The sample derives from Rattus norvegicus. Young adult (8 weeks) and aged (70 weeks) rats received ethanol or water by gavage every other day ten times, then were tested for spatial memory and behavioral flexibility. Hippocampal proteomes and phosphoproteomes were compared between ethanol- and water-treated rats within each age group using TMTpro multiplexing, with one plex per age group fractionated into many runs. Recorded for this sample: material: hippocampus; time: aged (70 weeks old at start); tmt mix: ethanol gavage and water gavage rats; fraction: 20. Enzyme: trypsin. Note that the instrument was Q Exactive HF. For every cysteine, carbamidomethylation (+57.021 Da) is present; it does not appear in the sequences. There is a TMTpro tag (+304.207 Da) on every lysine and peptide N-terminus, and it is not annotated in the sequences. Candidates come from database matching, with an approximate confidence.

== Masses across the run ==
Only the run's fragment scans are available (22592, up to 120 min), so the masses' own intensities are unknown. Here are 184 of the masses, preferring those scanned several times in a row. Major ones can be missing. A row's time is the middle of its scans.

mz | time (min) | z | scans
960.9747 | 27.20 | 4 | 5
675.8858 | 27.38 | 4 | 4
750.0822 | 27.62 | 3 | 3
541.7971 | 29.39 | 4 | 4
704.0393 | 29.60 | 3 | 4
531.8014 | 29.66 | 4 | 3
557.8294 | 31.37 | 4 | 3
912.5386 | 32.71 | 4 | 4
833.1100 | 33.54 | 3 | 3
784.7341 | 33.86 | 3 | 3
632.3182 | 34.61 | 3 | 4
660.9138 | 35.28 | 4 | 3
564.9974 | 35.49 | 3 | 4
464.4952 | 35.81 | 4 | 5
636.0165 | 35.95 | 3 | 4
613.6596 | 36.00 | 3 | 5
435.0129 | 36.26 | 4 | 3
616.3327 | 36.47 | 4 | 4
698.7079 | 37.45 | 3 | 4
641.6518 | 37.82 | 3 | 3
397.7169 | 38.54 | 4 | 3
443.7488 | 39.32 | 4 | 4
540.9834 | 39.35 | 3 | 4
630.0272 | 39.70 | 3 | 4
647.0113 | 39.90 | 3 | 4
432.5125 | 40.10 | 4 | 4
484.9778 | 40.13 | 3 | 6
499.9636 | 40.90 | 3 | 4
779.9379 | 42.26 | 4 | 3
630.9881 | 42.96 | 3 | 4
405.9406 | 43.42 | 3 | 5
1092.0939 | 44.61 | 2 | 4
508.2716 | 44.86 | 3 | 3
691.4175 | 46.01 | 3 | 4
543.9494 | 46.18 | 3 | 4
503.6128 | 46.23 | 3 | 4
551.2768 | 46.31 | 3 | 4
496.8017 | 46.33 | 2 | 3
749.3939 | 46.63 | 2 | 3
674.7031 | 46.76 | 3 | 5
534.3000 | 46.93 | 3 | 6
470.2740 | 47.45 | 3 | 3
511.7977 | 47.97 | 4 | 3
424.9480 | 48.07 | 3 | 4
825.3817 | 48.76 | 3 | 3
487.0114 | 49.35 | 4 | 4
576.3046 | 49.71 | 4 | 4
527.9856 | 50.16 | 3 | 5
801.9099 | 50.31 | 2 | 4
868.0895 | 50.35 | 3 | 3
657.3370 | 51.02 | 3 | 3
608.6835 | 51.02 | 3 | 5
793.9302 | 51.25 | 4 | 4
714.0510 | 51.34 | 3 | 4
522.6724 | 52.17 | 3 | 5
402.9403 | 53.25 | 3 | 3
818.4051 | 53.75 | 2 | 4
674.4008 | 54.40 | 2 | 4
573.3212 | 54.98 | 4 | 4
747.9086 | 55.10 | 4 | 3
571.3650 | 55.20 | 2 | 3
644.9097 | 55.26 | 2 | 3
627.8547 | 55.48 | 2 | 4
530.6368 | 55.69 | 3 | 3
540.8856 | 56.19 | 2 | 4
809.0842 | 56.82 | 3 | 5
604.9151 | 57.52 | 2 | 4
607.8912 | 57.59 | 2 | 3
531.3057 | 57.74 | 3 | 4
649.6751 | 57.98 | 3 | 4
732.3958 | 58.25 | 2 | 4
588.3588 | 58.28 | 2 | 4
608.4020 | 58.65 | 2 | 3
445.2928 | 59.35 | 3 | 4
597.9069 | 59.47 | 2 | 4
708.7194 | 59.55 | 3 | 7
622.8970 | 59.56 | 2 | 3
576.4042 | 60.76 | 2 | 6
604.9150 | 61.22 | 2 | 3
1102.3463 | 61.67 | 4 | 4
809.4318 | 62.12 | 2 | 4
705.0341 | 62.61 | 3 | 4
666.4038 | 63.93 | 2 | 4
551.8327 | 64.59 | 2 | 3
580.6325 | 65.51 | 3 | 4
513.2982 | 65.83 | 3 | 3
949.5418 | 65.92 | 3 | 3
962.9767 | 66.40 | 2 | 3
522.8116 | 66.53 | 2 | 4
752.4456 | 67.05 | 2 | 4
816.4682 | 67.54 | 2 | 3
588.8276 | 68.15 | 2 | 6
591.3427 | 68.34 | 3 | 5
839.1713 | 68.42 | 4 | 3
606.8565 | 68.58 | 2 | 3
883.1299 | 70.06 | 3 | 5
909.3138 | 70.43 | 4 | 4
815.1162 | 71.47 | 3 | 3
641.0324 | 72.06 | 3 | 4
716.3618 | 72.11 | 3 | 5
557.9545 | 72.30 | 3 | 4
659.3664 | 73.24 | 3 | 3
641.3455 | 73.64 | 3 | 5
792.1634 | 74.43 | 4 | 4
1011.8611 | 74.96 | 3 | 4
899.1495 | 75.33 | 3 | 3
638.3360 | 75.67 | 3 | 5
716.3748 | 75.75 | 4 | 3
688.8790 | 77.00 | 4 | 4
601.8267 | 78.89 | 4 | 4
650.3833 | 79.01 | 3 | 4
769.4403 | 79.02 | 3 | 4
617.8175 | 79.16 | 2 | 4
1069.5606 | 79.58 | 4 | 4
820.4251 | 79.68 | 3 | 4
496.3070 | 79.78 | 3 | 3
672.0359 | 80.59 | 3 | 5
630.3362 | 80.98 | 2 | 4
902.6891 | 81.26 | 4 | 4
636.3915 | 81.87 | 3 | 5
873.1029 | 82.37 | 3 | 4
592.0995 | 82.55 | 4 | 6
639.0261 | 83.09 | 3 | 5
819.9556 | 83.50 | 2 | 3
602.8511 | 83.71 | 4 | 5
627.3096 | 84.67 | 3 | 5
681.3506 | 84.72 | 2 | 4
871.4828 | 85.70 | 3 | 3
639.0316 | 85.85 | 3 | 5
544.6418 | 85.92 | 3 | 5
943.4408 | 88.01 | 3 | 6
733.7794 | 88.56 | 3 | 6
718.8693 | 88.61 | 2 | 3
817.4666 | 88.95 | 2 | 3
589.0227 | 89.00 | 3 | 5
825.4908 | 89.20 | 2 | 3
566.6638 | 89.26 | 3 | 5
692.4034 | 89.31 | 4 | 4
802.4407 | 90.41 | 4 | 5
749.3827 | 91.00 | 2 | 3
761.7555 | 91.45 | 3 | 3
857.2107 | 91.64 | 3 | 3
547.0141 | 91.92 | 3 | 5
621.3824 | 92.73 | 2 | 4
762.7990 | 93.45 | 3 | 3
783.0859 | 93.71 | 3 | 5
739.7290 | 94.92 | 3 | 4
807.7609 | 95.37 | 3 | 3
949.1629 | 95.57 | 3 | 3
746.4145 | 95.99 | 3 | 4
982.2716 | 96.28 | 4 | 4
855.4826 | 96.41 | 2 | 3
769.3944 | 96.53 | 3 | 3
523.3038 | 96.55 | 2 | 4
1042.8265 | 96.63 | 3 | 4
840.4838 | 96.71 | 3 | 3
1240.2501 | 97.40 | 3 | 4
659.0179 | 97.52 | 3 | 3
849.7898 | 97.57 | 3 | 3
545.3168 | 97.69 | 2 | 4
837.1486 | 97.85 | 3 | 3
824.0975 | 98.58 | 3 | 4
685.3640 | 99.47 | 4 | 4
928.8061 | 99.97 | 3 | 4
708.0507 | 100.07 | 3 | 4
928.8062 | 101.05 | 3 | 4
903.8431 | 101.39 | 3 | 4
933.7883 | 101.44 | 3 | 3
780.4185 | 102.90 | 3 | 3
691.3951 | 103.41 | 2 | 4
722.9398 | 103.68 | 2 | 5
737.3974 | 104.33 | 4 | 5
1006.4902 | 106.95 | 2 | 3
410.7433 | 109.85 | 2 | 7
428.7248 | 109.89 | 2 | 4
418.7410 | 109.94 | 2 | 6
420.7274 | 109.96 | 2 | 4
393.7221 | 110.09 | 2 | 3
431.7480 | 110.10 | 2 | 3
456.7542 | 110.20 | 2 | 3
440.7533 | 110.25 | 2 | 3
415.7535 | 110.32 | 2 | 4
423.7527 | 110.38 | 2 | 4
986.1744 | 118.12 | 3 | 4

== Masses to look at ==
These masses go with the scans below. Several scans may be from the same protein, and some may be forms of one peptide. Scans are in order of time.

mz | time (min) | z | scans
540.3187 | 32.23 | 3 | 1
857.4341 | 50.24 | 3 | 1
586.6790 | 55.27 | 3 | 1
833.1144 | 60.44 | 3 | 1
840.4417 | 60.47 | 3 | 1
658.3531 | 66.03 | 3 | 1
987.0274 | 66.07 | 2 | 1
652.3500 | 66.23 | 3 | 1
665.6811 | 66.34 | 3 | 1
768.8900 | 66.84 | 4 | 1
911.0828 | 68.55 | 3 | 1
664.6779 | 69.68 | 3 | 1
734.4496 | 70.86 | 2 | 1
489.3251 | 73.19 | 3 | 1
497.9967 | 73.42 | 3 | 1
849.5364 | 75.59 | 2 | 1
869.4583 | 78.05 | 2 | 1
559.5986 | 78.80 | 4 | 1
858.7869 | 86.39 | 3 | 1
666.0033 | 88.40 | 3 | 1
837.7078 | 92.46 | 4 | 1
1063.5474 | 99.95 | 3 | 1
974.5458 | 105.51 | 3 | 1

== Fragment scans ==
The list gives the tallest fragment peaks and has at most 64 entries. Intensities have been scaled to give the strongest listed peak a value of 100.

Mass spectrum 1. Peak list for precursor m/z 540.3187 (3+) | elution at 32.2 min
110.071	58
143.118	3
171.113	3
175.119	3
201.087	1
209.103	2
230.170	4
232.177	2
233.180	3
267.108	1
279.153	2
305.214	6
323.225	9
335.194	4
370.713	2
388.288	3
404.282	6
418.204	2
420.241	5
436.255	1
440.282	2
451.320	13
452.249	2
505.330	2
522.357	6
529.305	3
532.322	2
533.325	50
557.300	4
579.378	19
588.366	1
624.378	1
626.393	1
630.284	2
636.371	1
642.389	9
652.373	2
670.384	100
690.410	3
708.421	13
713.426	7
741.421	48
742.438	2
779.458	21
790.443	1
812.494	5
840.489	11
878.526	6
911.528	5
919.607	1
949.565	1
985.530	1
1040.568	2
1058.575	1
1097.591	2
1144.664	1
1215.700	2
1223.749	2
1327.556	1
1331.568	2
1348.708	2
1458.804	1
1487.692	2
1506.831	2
Likeliest peptide: VEHAVAEGAK
P(correct): 99%
Fragment matches: b3 at 670.384, imm. H at 110.071, b2 at 533.325, b4 at 741.421, y5 at 779.458, y3 at 579.378, y1 at 451.320, y4 at 708.421, b5 at 840.489, a3 at 642.389, a4 at 713.426, tag ion at 305.214, y2 at 522.357, y6 at 878.526, b1 at 404.282, a5 at 812.494, b6 at 911.528, y4-H2O at 690.410, int. AV at 171.113, int. AV-CO at 143.118, b7 at 1040.568, a2 at 505.330, b3-H2O at 652.373, int. HA at 209.103, b8 at 1097.591, y7 at 949.565, int. AE at 201.087, int. EH at 267.108

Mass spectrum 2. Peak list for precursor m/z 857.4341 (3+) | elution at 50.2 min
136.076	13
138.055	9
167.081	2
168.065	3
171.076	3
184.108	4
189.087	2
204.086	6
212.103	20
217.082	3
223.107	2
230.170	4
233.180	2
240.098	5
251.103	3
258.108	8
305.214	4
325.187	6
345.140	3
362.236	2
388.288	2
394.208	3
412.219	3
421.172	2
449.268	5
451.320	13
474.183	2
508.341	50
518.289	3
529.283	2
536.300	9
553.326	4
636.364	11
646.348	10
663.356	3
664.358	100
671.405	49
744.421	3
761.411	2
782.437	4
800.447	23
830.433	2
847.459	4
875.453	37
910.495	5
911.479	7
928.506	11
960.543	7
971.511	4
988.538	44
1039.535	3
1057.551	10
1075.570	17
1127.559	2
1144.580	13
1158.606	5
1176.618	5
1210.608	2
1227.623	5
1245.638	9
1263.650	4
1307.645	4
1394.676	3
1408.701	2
Likeliest peptide: GSSQPNLSTSYSEQEYGK
P(correct): 99%
Fragment matches: b4 at 664.358, y2 at 508.341, y3 at 671.405, b7 at 988.538, b6 at 875.453, y4 at 800.447, int. PN at 212.103, b8 at 1075.570, y7 at 1144.580, y1 at 451.320, imm. Y at 136.076, a4 at 636.364, y5 at 928.506, b4-H2O at 646.348, y6 at 1057.551, b3 at 536.300, b10-H2O at 1245.638, int. EQ at 258.108, y5-NH3 at 911.479, a7 at 960.543, int. PNL at 325.187, int. EQ-H2O at 240.098, b9-H2O at 1158.606, b9 at 1176.618, b2 at 449.268, y5-H2O at 910.495, int. PN-CO at 184.108, y4-H2O at 782.437, b10 at 1263.650, b7-NH3 at 971.511, tag ion at 305.214, y8 at 1307.645, a6 at 847.459, int. SE at 217.082, int. SEQ at 345.140, y6-H2O at 1039.535, y9 at 1394.676, int. PNLS at 412.219, b3-H2O at 518.289, int. SY at 251.103, int. ST-H2O at 171.076, int. ST at 189.087, b5 at 761.411, int. QEY at 421.172, b1 at 362.236, int. SY-CO at 223.107, b11-H2O at 1408.701, int. SEQE at 474.183, y6++ at 529.283, y7-NH3 at 1127.559

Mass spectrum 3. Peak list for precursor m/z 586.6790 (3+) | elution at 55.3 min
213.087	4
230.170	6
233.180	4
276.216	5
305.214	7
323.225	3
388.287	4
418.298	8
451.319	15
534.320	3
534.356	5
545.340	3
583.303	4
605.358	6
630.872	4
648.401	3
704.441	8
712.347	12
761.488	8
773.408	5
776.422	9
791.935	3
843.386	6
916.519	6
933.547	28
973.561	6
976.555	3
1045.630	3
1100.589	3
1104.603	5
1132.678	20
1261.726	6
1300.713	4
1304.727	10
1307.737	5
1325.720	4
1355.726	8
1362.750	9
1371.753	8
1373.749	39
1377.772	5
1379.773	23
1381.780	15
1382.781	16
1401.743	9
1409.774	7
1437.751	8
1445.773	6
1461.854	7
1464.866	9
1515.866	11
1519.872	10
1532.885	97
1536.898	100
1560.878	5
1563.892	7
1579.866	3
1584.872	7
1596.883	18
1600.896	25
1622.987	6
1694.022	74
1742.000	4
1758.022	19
Likeliest peptide: LFRPDLNM(ox)K
P(correct): 90%
Fragment matches: b5 at 933.547, prec at 1758.022, y1 at 451.319, b3-NH3 at 704.441, b1 at 418.298, y4-CH4SO at 761.488, tag ion at 305.214, b5-NH3 at 916.519, y6-CH4SO at 973.561, y2-CH4SO at 534.356, y3-CH4SO at 648.401

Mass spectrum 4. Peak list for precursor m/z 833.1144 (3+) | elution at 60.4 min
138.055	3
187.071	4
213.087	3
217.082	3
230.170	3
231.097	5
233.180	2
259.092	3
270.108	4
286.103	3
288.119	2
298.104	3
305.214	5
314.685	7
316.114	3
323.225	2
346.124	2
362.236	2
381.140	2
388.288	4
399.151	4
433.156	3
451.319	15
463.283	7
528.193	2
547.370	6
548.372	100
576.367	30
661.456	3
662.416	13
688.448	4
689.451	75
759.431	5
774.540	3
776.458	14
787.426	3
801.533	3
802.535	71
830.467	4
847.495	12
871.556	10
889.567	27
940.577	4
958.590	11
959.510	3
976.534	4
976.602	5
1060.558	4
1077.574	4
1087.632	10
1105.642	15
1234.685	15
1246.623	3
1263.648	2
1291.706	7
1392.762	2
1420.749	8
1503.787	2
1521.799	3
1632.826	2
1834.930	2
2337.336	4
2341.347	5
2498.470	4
Likeliest peptide: GTILISSEEGETEANNPK
P(correct): 99%
Fragment matches: y2 at 548.372, b4 at 689.451, b5 at 802.535, b3 at 576.367, b6 at 889.567, y1 at 451.319, b8 at 1105.642, b9 at 1234.685, y4 at 776.458, y3 at 662.416, y5 at 847.495, b7-H2O at 958.590, b6-H2O at 871.556, b8-H2O at 1087.632, b11 at 1420.749, b2 at 463.283, b10 at 1291.706, b7 at 976.602, int. ET at 231.097, tag ion at 305.214, y4-NH3 at 759.431, y5-NH3 at 830.467, y7-NH3 at 1060.558, y6 at 976.534, int. EG at 187.071, int. GET-H2O at 270.108, int. EEG-H2O at 298.104, b12 at 1521.799, int. ET-H2O at 213.087, int. SE at 217.082, a5 at 774.540, int. EEG at 316.114, int. SSEE at 433.156, y6-NH3 at 959.510, int. EE at 259.092, a4 at 661.456, y9-NH3 at 1246.623, int. SEE at 346.124, y9 at 1263.648, b13-H2O at 1632.826, b12-H2O at 1503.787, a11 at 1392.762, int. GET at 288.119, b1 at 362.236

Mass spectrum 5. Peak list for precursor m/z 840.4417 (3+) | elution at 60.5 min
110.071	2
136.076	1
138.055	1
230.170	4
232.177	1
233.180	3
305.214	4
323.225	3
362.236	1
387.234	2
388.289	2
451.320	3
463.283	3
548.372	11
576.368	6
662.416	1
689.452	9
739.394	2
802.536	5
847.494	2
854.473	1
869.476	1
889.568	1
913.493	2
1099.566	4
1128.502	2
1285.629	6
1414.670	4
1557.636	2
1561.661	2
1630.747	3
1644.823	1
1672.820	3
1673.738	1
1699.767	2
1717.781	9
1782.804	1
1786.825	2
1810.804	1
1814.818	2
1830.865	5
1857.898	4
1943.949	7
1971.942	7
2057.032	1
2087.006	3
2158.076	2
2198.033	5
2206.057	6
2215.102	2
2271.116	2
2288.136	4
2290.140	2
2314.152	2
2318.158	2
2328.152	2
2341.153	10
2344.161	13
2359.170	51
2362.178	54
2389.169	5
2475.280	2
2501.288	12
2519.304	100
Against scan 4, the neutral mass is about 21.98 Da heavier. The peaks in common include scan 4's b3, b4, b5, b6, y1, y2, y3 and y5. Moved by the same mass: that scan's y9 to 1285.629.
Likeliest peptide: GTILISSEEGETEANNPK with a sodium ion in place of a proton (+21.982 Da); the site is not settled
P(correct): 90%
Fragment matches: prec at 2519.304, y2 at 548.372, y13 at 1717.781, b4 at 689.452, b16 at 1971.942, y15 at 1943.949, y9 at 1285.629, b3 at 576.368, y14 at 1830.865, b5 at 802.536, b15 at 1857.898, y10 at 1414.670, tag ion at 305.214, y7 at 1099.566, b2 at 463.283, y12 at 1630.747, b13 at 1672.820, y1 at 451.320, y17 at 2158.076, y13-H2O at 1699.767, y5 at 847.494, b1 at 362.236, b6 at 889.568, a13 at 1644.823, y3 at 662.416, y16 at 2057.032

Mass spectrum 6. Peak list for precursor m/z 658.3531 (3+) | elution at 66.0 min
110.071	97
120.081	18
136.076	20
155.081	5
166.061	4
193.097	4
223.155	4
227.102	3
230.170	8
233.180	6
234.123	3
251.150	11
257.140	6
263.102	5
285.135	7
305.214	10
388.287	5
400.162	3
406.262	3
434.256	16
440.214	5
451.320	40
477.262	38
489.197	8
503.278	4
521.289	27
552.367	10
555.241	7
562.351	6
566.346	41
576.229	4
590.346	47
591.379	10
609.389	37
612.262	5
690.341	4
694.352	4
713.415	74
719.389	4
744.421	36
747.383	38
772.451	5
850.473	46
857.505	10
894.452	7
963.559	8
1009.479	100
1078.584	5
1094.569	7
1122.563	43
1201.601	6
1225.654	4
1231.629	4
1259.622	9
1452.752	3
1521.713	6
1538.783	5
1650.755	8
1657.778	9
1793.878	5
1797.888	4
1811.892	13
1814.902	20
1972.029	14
Likeliest peptide: GDIPGLGDDGYGTK
P(correct): 99%
Fragment matches: b3 at 590.346, y1 at 451.320, b2 at 477.262, y3 at 609.389, b5 at 744.421, imm. Y at 136.076, tag ion at 305.214, y2 at 552.367, y3-H2O at 591.379, b6 at 857.505, int. PGLGDD at 555.241, a3 at 562.351, b10 at 1201.601, y4 at 772.451, int. PGLGD at 440.214
Apparently also in the isolation window: ESPEFDLHFDK (3+, m/z 658.02): b2 at 521.289, y2 at 566.346, y3 at 713.415, b4 at 747.383, y4 at 850.473, b5 at 894.452, y5 at 963.559, b6 at 1009.479, y6 at 1078.584, b7 at 1122.563, y7 at 1225.654, b8 at 1259.622, b10 at 1521.713, y10 at 1538.783

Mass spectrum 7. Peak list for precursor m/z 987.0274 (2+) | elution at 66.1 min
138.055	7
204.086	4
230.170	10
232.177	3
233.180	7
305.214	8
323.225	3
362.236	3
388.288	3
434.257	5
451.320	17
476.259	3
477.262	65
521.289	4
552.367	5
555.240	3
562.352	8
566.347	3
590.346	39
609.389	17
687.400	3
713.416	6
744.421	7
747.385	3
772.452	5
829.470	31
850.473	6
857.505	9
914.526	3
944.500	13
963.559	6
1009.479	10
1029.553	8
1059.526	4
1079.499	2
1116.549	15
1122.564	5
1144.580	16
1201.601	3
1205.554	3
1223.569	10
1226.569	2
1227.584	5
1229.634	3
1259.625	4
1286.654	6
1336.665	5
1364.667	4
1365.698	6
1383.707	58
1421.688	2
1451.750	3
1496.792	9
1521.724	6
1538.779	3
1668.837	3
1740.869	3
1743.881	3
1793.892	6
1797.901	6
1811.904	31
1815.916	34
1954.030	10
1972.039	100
Same neutral mass as scan 6, in a different charge state and at about the same time. The peaks in common include that scan's b3, b5, b6, b10, y1, y2, y3 and y4.
Likeliest peptide: GDIPGLGDDGYGTK
P(correct): 99%
Fragment matches: b2 at 477.262, y11 at 1383.707, b3 at 590.346, y5 at 829.470, y1 at 451.320, y3 at 609.389, b9 at 1144.580, y8 at 1116.549, y6 at 944.500, b6 at 857.505, y12 at 1496.792, a3 at 562.352, b8 at 1029.553, tag ion at 305.214, b5 at 744.421, y10 at 1286.654, y11-H2O at 1365.698, y2 at 552.367, y4 at 772.452, a11 at 1336.665, b11 at 1364.667, y7 at 1059.526, b1 at 362.236, y9 at 1229.634, int. PGLGDD at 555.240, b10 at 1201.601, b4 at 687.400, b7 at 914.526, b12 at 1421.688

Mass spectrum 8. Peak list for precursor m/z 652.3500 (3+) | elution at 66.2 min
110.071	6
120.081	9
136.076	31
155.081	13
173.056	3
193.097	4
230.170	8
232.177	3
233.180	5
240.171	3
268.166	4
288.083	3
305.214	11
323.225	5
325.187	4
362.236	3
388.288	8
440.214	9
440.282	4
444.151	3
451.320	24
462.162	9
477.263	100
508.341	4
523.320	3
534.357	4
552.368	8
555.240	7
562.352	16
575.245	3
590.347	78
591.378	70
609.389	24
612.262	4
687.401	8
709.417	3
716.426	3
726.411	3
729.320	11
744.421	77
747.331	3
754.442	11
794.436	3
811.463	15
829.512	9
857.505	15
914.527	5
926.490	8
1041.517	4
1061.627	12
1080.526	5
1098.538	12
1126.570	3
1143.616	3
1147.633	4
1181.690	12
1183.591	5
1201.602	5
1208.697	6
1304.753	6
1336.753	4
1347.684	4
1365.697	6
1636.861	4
Likeliest peptide: no reliable match

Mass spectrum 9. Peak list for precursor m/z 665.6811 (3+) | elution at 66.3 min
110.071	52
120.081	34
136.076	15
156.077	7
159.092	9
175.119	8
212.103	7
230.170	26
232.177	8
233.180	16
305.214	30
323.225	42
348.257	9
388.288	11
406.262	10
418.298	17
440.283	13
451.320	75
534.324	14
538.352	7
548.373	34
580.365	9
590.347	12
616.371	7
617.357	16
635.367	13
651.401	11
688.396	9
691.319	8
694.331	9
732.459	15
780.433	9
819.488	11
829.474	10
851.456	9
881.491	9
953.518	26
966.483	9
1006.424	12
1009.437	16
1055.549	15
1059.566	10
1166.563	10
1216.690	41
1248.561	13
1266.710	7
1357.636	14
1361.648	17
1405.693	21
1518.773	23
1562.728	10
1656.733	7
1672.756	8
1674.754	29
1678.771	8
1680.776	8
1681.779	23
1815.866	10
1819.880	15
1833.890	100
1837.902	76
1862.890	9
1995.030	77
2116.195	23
Likeliest peptide: GDIPGLGDDGYGTK, carrying a sodium ion in place of a proton (+21.982 Da) at an undetermined site
P(correct): 40%
Fragment matches: prec at 1995.030, y1 at 451.320, tag ion at 305.214, y12 at 1518.773, y11 at 1405.693, imm. Y at 136.076, b3 at 590.347, b9 at 1166.563, y5 at 829.474, y6 at 966.483

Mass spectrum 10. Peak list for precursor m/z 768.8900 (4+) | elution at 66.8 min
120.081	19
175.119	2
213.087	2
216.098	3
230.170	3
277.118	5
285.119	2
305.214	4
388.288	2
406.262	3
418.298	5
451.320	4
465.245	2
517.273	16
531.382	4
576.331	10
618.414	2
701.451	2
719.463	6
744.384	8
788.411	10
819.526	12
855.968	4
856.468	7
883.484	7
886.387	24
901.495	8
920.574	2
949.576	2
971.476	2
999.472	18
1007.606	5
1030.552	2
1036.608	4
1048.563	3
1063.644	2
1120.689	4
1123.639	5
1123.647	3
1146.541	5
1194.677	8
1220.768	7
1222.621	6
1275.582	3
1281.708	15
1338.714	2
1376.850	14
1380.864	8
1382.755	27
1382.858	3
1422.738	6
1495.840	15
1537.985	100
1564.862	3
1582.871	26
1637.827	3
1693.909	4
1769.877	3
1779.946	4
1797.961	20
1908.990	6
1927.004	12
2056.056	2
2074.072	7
Likeliest peptide: TTS(ph)PDLFESQSLTSASSKPSSAR
P(correct): 85%
Other possibilities: TT(ph)SPDLFESQSLTSASSKPSSAR, 10%
Same sequence; the site is what is uncertain.
Fragment matches for the first candidate: y11 at 1382.755, y13 at 1582.871, b5 at 886.387, y15 at 1797.961, imm. F at 120.081, b6 at 999.472, y5 at 517.273, y12 at 1495.840, y10 at 1281.708, y16 at 1927.004, b3-H3PO4 at 576.331, b5-H3PO4 at 788.411, b6-H3PO4 at 901.495, y9 at 1194.677, y14++ 13C at 856.468, y17 at 2074.072, y16-H2O at 1908.990, y8 at 1123.639, int. FE at 277.118, b7 at 1146.541, y14-NH3 at 1693.909, y15-H2O at 1779.946, y14++ at 855.968, tag ion at 305.214, y7 at 1036.608, b8 at 1275.582, b1 at 406.262, int. SQ at 216.098, y13-H2O at 1564.862, b7-H3PO4 at 1048.563, a6 at 971.476, int. PD at 213.087, y6 at 949.576, y1 at 175.119, y17-H2O at 2056.056

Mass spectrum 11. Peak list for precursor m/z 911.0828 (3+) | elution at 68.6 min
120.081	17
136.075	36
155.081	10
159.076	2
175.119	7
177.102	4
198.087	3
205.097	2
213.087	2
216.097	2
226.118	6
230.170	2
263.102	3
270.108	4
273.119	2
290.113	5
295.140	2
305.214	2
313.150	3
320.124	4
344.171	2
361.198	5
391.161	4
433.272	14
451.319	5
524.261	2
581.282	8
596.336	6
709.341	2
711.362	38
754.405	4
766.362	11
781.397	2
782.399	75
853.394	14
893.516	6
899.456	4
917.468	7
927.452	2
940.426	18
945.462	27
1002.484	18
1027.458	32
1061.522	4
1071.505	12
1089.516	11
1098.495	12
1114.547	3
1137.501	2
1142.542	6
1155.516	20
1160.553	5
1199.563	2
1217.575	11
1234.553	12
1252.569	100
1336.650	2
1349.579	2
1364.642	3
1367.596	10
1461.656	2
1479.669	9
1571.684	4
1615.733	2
Likeliest peptide: QYDAYGSAGFDPGASSSGQGYWR
P(correct): 99%
Fragment matches: y12 at 1252.569, b4 at 782.399, b3 at 711.362, imm. Y at 136.075, y9 at 1027.458, b5 at 945.462, y11 at 1155.516, b6 at 1002.484, y8 at 940.426, imm. F at 120.081, y7 at 853.394, b1 at 433.272, b7-H2O at 1071.505, y10 at 1098.495, y12-H2O at 1234.553, y6 at 766.362, b9 at 1217.575, b7 at 1089.516, int. PG at 155.081, y13 at 1367.596, b11 at 1479.669, y4 at 581.282, a5 at 917.468, y1 at 175.119, int. PGA at 226.118, b8-H2O at 1142.542, b2 at 596.336, y2 at 361.198, b8 at 1160.553, a4 at 754.405, a7 at 1061.522, int. AGFD at 391.161, int. DPG at 270.108, y15 at 1571.684, int. GF-CO at 177.102, int. GFD at 320.124, int. PGAS at 313.150, int. GSA-H2O at 198.087, b10 at 1364.642, int. FD at 263.102, y11-H2O at 1137.501, b11-H2O at 1461.656, tag ion at 305.214, int. SGQ at 273.119, a10 at 1336.650, y5 at 709.341, int. GSA at 216.097, y2-NH3 at 344.171, b9-H2O at 1199.563, int. DP at 213.087, y13-H2O at 1349.579, y3 at 524.261, int. SA at 159.076, int. GF at 205.097, b13-H2O at 1615.733, b5-H2O at 927.452

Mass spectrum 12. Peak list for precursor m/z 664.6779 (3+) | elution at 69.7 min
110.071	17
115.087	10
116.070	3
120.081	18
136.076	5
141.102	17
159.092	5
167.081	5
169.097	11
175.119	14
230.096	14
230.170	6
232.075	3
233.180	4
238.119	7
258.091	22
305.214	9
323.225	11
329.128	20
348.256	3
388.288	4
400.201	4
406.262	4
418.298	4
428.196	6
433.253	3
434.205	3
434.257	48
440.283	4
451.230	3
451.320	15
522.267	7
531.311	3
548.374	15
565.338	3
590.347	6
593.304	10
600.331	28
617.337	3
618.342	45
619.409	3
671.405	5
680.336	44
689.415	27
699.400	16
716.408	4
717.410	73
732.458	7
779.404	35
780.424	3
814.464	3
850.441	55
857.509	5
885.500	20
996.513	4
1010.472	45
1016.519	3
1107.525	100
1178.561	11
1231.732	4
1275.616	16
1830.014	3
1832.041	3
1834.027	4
Likeliest peptide: EPSVPAPCAVSAAFER
P(correct): 99%
Fragment matches: y10 at 1107.525, b4 at 717.410, y8 at 850.441, b1 at 434.257, b3 at 618.342, y9 at 1010.472, y6 at 680.336, y7 at 779.404, b3-H2O at 600.331, a4 at 689.415, int. PC at 258.091, int. APC at 329.128, b6 at 885.500, imm. F at 120.081, int. PA-CO at 141.102, y12 at 1275.616, b4-H2O at 699.400, y1 at 175.119, int. PC-CO at 230.096, int. PA at 169.097, y11 at 1178.561, y5 at 593.304, tag ion at 305.214, y4 at 522.267, a3 at 590.347, int. PCAV at 428.196, a6 at 857.509, a1 at 406.262, prec++ at 996.513, int. CA at 232.075, y3-NH3 at 434.205, y3 at 451.230, b2 at 531.311, b5 at 814.464

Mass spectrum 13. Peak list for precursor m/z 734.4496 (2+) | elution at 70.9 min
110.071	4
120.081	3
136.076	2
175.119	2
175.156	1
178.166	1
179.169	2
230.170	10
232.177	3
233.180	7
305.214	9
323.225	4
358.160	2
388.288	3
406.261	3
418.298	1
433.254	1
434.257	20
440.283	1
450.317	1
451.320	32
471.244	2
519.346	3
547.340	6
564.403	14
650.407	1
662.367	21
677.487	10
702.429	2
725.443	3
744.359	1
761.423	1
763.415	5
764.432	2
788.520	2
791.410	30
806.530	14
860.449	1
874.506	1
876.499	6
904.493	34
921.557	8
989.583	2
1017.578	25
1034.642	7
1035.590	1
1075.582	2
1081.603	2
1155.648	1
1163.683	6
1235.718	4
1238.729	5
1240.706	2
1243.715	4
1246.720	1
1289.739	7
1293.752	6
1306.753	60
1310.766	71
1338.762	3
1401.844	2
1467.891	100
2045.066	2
Likeliest peptide: ELDELLK
P(correct): 40%
Other possibilities: EIDELIK, 30%; ELDEIIK, 30%
I/L variants: identical fragment masses.
Fragment matches for the first candidate: prec at 1467.891, b5 at 904.493, y1 at 451.320, b4 at 791.410, b6 at 1017.578, b3 at 662.367, b1 at 434.257, y2 at 564.403, y4 at 806.530, y3 at 677.487, tag ion at 305.214, y5 at 921.557, y6 at 1034.642, a5 at 876.499, b2 at 547.340, a4 at 763.415, a1 at 406.261, prec-H2O++ at 725.443, a2 at 519.346, a6 at 989.583, int. LDE at 358.160, y4-H2O at 788.520, int. LDEL at 471.244

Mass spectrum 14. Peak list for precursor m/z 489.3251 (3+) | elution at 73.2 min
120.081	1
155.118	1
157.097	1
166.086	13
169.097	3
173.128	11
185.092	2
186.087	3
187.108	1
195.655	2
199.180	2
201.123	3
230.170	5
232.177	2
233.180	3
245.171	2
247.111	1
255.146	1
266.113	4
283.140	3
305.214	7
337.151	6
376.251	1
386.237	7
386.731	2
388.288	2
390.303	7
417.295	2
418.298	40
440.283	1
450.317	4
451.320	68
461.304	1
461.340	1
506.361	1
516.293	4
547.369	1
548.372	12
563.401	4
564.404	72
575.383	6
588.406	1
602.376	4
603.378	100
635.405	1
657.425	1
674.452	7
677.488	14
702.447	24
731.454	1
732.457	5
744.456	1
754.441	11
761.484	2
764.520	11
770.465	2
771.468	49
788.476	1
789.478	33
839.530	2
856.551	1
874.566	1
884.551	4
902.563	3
Likeliest peptide: IANVSILK
P(correct): 95%
Fragment matches: b3 at 603.378, y2 at 564.404, y1 at 451.320, b5-H2O at 771.468, b1 at 418.298, b5 at 789.478, b4 at 702.447, y3 at 677.488, y4 at 764.520, int. SI-CO at 173.128, tag ion at 305.214, a1 at 390.303, a4 at 674.452, a3 at 575.383, b6-H2O at 884.551, int. AN at 186.087, int. VS-H2O at 169.097, b6 at 902.563, int. SI at 201.123, a5 at 761.484, a2 at 461.340, int. VS at 187.108, a6 at 874.566

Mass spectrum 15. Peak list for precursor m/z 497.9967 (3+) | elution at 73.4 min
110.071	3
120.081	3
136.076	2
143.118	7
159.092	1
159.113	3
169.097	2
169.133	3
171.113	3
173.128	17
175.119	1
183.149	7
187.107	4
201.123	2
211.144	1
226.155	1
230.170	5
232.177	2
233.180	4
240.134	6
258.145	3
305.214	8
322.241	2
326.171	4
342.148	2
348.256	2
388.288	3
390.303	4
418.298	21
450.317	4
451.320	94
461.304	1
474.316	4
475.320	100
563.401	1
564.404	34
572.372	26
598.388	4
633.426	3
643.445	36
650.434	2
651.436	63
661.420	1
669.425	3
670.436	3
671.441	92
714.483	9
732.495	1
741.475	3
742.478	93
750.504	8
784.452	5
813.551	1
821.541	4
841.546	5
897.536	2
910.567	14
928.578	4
Likeliest peptide: LGPVAVSIK
P(correct): 99%
Fragment matches: b2 at 475.320, y1 at 451.320, b5 at 742.478, b4 at 671.441, y3 at 651.436, a4 at 643.445, y2 at 564.404, b3 at 572.372, b1 at 418.298, int. SI-CO at 173.128, b7-H2O at 910.567, a5 at 714.483, tag ion at 305.214, y4 at 750.504, int. VA-CO at 143.118, int. AVS-H2O at 240.134, b6 at 841.546, a1 at 390.303, int. VS at 187.107, b7 at 928.578, y5 at 821.541, y3-H2O at 633.426, int. VA at 171.113, int. VS-CO at 159.113, int. AVS at 258.145, int. VS-H2O at 169.097, int. SI at 201.123, a6 at 813.551, y4-H2O at 732.495

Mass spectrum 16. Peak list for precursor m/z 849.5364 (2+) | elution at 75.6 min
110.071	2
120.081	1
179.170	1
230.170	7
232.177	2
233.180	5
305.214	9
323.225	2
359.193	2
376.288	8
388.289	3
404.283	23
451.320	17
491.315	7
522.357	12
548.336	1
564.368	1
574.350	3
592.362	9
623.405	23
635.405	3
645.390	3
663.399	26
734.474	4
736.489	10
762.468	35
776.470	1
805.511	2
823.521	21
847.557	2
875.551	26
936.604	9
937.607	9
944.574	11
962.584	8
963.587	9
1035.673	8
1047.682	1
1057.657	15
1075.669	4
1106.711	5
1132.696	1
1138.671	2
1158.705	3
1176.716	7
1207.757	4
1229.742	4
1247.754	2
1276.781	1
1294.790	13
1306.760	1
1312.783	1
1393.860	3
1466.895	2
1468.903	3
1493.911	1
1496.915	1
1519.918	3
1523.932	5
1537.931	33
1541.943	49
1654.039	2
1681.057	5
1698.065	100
Likeliest peptide: VSTAVLSITAK
P(correct): 99%
Fragment matches: prec at 1698.065, b5 at 762.468, b6 at 875.551, b4 at 663.399, b1 at 404.283, y3 at 623.405, y5 at 823.521, y1 at 451.320, b8-H2O at 1057.657, y10 at 1294.790, y2 at 522.357, b7-H2O at 944.574, y4 at 736.489, y6 13C at 937.607, tag ion at 305.214, b3 at 592.362, y6 at 936.604, b7 13C at 963.587, a1 at 376.288, b7 at 962.584, y7 at 1035.673, b9 at 1176.716, b2 at 491.315, y8 at 1106.711, a5 at 734.474, b10-H2O at 1229.742, b8 at 1075.669, y9 at 1207.757, a4 at 635.405, b3-H2O at 574.350, b9-H2O at 1158.705, b4-H2O at 645.390, b10 at 1247.754, a6 at 847.557, y5-H2O at 805.511, int. STAV at 359.193, a3 at 564.368, y10-H2O at 1276.781

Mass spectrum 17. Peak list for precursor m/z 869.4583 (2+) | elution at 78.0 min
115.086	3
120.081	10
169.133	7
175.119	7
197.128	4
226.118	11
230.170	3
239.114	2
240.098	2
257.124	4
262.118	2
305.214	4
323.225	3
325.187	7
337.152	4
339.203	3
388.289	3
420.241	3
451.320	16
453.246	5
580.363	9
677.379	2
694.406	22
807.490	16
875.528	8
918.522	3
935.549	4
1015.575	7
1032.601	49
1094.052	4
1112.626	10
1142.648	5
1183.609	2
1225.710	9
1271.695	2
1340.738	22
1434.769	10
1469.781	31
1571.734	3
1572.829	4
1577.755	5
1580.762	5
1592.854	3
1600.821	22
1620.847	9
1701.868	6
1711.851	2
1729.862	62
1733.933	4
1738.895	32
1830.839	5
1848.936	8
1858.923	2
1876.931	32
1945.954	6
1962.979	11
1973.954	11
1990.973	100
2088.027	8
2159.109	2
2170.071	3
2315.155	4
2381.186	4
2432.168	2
Likeliest peptide: unknown

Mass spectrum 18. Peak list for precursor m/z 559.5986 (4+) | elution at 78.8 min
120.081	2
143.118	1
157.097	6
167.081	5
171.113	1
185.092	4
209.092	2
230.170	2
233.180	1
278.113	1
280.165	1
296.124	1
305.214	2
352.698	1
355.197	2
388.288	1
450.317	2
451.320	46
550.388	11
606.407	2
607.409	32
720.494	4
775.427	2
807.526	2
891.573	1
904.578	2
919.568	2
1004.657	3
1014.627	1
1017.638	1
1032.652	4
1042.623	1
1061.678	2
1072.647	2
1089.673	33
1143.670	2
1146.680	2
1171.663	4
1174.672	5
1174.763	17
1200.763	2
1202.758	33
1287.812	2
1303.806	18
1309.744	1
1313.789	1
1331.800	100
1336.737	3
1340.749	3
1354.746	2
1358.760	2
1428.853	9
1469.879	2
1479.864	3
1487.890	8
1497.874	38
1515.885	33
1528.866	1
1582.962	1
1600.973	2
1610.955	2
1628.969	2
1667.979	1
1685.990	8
Likeliest peptide: IRPTFIGIEPSLGVK
P(correct): 99%
Fragment matches: b9 at 1331.800, y1 at 451.320, b11-H2O at 1497.874, b8 at 1202.758, b7 at 1089.673, b11 at 1515.885, y3 at 607.409, a9 at 1303.806, a8 at 1174.763, y2 at 550.388, b10 at 1428.853, b13 at 1685.990, a11 at 1487.890, int. GV at 157.097, int. PS-H2O at 167.081, b6 at 1032.652, int. PS at 185.092, y4 at 720.494, a6 at 1004.657, b5 at 919.568, y5 at 807.526, tag ion at 305.214, b7-NH3 at 1072.647, b12 at 1628.969, y6 at 904.578, b12-H2O at 1610.955, a12 at 1600.973, imm. F at 120.081, int. PSLG at 355.197, a7 at 1061.678, b9-H2O at 1313.789, int. IG at 171.113, a5 at 891.573, int. IG-CO at 143.118, b13-H2O at 1667.979

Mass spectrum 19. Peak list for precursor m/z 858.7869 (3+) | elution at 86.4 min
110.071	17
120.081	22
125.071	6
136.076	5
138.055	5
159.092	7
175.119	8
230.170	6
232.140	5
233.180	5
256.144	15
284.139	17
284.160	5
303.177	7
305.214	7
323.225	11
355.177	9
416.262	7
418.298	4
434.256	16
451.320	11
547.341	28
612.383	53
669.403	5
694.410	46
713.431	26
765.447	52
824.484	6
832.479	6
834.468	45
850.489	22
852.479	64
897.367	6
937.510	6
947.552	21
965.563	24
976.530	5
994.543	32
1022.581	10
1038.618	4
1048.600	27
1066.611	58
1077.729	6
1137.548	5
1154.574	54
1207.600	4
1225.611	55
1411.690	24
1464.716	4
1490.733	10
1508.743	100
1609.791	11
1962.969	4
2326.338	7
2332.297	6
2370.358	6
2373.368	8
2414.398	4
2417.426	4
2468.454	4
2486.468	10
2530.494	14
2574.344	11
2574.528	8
Likeliest peptide: ELFASLTPWACGSHTPVLAGR
P(correct): 99%
Fragment matches: y14 at 1508.743, b5 at 852.479, b7 at 1066.611, y12 at 1225.611, y11 at 1154.574, y6 at 612.383, b4 at 765.447, b3 at 694.410, b5-H2O at 834.468, y10 at 994.543, b2 at 547.341, b7-H2O at 1048.600, y7 at 713.431, y13 at 1411.690, b6 at 965.563, imm. F at 120.081, y8 at 850.489, b6-H2O at 947.552, int. PW at 284.139, imm. H at 110.071, b1 at 434.256, int. PW-CO at 256.144, y15 at 1609.791, prec at 2574.344, y14-H2O at 1490.733, int. PWA at 355.177, y1 at 175.119, y3 at 303.177, tag ion at 305.214, y4 at 416.262, imm. W at 159.092, a5 at 824.484, y8-H2O at 832.479, y10-H2O at 976.530, y11-NH3 at 1137.548, y2 at 232.140, y12-H2O at 1207.600, a7 at 1038.618, b15 at 1962.969

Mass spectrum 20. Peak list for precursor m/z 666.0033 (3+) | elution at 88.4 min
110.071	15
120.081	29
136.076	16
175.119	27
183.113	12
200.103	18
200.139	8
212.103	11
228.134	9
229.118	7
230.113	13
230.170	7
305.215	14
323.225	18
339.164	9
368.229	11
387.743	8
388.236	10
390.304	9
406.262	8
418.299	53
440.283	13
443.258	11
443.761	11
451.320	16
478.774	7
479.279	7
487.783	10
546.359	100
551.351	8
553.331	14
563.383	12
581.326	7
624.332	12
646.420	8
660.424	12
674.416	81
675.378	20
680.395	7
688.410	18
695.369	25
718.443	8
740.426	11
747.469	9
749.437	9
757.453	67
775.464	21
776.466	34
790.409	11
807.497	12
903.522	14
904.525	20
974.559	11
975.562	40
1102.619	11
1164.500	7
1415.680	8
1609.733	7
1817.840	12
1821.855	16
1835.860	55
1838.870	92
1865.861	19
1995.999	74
Likeliest peptide: FEVIEFDDGSGSVLR plus a sodium ion in place of a proton (+21.982 Da), site not determined
P(correct): 40%
Fragment matches: prec at 1995.999, imm. F at 120.081, y1 at 175.119, b4-H2O at 775.464, y7 at 675.378, a2 at 553.331, tag ion at 305.215, y8 at 790.409, y13 at 1415.680, b2 at 581.326, b3 at 680.395, b12 at 1609.733

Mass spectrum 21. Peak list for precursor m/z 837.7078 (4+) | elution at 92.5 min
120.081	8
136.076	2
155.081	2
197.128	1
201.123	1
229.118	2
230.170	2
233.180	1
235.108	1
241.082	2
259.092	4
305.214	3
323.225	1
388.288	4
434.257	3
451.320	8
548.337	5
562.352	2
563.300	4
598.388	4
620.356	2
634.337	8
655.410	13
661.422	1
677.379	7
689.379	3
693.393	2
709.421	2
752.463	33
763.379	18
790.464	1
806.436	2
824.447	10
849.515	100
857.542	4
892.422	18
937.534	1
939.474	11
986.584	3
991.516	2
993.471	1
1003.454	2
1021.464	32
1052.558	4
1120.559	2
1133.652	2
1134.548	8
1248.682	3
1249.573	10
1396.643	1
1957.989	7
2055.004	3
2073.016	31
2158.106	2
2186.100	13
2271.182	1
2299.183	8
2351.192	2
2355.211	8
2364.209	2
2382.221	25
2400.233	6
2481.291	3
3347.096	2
Likeliest peptide: EEAEEEIDFEKDLLTVPPGFK
P(correct): 99%
Fragment matches: y5 at 849.515, y4 at 752.463, b6 at 1021.464, b12 at 2073.016, b15-H2O at 2382.221, b5 at 892.422, b4 at 763.379, b13 at 2186.100, y3 at 655.410, int. DFEK at 824.447, b8 at 1249.573, b3 at 634.337, y1 at 451.320, b14 at 2299.183, imm. F at 120.081, b7 at 1134.548, b11 at 1957.989, int. EKD at 677.379, b15 at 2400.233, int. KD at 548.337, y2 at 598.388, int. EE at 259.092, b2 at 563.300, tag ion at 305.214, b16-H2O at 2481.291, b12-H2O at 2055.004, b1 at 434.257, a13 at 2158.106, int. FEK at 709.421, int. PG at 155.081, int. EE-H2O at 241.082, b6-H2O at 1003.454, int. ID at 229.118, int. EK at 562.352, a6 at 993.471, b9 at 1396.643, int. EKDL at 790.464, int. KDL at 661.422, int. VP at 197.128, int. TV at 201.123, a14 at 2271.182

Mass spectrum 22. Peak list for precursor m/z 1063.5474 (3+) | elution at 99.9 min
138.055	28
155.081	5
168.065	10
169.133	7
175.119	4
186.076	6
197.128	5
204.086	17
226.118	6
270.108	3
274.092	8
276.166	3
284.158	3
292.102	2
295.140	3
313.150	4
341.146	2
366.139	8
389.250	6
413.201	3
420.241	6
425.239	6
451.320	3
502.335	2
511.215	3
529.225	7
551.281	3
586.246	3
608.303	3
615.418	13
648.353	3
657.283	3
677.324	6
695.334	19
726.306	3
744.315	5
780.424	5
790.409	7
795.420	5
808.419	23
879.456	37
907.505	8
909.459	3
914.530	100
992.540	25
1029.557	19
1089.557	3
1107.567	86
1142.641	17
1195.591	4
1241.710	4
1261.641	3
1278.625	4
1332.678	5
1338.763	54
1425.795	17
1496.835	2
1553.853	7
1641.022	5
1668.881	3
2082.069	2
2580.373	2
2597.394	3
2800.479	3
Likeliest peptide: DMGSIALDPGASTDGASPVLDPSDLILTR
P(correct): 99%
Fragment matches: y8 at 914.530, b8 at 1107.567, y12 at 1338.763, b6 at 879.456, b7 at 992.540, b5 at 808.419, y9 at 1029.557, b4 at 695.334, y13 at 1425.795, y10 at 1142.641, y5 at 615.418, b5-H2O at 790.409, int. PV-CO at 169.133, int. PGASTD at 529.225, y15 at 1553.853, b4-H2O at 677.324, b1 at 420.241, int. PGA at 226.118, y3 at 389.250, int. PVLD at 425.239, int. PG at 155.081, int. PV at 197.128, b11 at 1332.678, a5 at 780.424, y1 at 175.119, y11 at 1241.710, int. PGAS at 313.150, b8-H2O at 1089.557, b2 at 551.281, b10 at 1261.641, int. LDPS at 413.201, y16 at 1668.881, int. SPV at 284.158, int. DPG at 270.108, y2 at 276.166, b3 at 608.303, y14 at 1496.835, int. DPGA at 341.146, y4 at 502.335, y21 at 2082.069

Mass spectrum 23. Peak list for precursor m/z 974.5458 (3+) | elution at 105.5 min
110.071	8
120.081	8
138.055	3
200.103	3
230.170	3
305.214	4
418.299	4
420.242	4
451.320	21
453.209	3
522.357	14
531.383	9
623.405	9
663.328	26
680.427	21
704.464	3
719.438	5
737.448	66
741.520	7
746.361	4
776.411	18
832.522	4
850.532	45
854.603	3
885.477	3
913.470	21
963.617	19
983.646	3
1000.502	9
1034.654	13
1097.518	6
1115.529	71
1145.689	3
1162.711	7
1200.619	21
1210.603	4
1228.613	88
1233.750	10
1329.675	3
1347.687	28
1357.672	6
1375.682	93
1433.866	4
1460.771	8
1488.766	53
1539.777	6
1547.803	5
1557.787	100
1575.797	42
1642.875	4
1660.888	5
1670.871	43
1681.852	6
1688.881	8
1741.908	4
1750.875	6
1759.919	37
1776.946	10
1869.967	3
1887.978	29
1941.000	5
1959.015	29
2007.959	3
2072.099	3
Likeliest peptide: DGADIHSDLFISIAQAILGGTAK
P(correct): 99%
Fragment matches: b12-H2O at 1557.787, b10 at 1375.682, b9 at 1228.613, b8 at 1115.529, y5 at 737.448, b11 at 1488.766, y6 at 850.532, b13-H2O at 1670.871, b12 at 1575.797, b14 at 1759.919, b16 at 1959.015, b15 at 1887.978, a10 at 1347.687, b4 at 663.328, y4 at 680.427, y1 at 451.320, a9 at 1200.619, b6 at 913.470, y7 at 963.617, b5 at 776.411, y2 at 522.357, y8 at 1034.654, y10 at 1233.750, b7 at 1000.502, y3 at 623.405, a11 at 1460.771, b13 at 1688.881, imm. F at 120.081, imm. H at 110.071, y9 at 1162.711, b8-H2O at 1097.518, b10-H2O at 1357.672, b16-H2O at 1941.000, y5-H2O at 719.438, a13 at 1660.888, a12 at 1547.803, b1 at 420.242, tag ion at 305.214, b14-H2O at 1741.908, y12 at 1433.866, b9-H2O at 1210.603, y6-H2O at 832.522, b15-H2O at 1869.967, y9-NH3 at 1145.689, int. AQ at 200.103, b17 at 2072.099, a6 at 885.477, int. DIHS at 453.209

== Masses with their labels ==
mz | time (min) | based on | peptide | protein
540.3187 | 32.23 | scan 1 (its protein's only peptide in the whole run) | VEHAVAEGAK | Pkn1 (rests on one peptide)
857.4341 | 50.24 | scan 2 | GSSQPNLSTSYSEQEYGK | a variant or close relative of Epn2
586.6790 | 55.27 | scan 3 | LFRPDLNM(ox)K | Bcat1
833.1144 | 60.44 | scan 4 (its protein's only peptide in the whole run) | GTILISSEEGETEANNPK | Uba2 (rests on one peptide)
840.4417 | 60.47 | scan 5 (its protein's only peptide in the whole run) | GTILISSEEGETEANNPK plus a sodium ion in place of a proton (+21.982 Da), site not determined | Uba2 (rests on one peptide)
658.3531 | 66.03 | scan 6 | GDIPGLGDDGYGTK | Dlg2
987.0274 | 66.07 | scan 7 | GDIPGLGDDGYGTK | Dlg2
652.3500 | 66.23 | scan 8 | unassigned | -
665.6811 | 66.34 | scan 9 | GDIPGLGDDGYGTK and a sodium ion in place of a proton (+21.982 Da), position not fixed by the fragments (only a guess) | Dlg2, if the peptide is right
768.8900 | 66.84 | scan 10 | TTS(ph)PDLFESQSLTSASSKPSSAR (site uncertain) | Epn2
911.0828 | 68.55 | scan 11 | QYDAYGSAGFDPGASSSGQGYWR | Dnaja3
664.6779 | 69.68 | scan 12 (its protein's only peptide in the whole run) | EPSVPAPCAVSAAFER | Larp4b (rests on one peptide)
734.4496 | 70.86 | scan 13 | ELDELLK (I or L uncertain) | Ptprd
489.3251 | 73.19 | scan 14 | IANVSILK | Vps33b
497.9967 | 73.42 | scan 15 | LGPVAVSIK | Sipa1l3
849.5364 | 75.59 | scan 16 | VSTAVLSITAK | Psmd1
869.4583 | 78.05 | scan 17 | unassigned | -
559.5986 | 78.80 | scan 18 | IRPTFIGIEPSLGVK | Bcat1
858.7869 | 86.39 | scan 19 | ELFASLTPWACGSHTPVLAGR | Tbc1d9b
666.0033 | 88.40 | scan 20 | FEVIEFDDGSGSVLR plus a sodium ion in place of a proton (+21.982 Da), site not determined (only a guess) | Ptprd, if the peptide is right
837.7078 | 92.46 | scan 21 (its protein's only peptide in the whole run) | EEAEEEIDFEKDLLTVPPGFK | Skic2 (rests on one peptide)
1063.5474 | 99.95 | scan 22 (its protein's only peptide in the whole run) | DMGSIALDPGASTDGASPVLDPSDLILTR | Gpn1 (rests on one peptide)
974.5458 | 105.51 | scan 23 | DGADIHSDLFISIAQAILGGTAK | Dnaja3

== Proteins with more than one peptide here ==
- Scans 2 and 10: 2 peptides of Epsin-2 (Epn2, Q9Z1Z3) or of its close relatives.
- Scans 3 and 18: 2 peptides of Branched-chain-amino-acid aminotransferase, cytosolic (Bcat1, P54690). These scans cover residues 135-143 and 187-201 of its 411 residues.
- Scans 11 and 23: 2 peptides of DnaJ homolog subfamily A member 3, mitochondrial (Dnaja3, A6K4R9). These scans cover residues 153-175 and 342-364 of its 480 residues.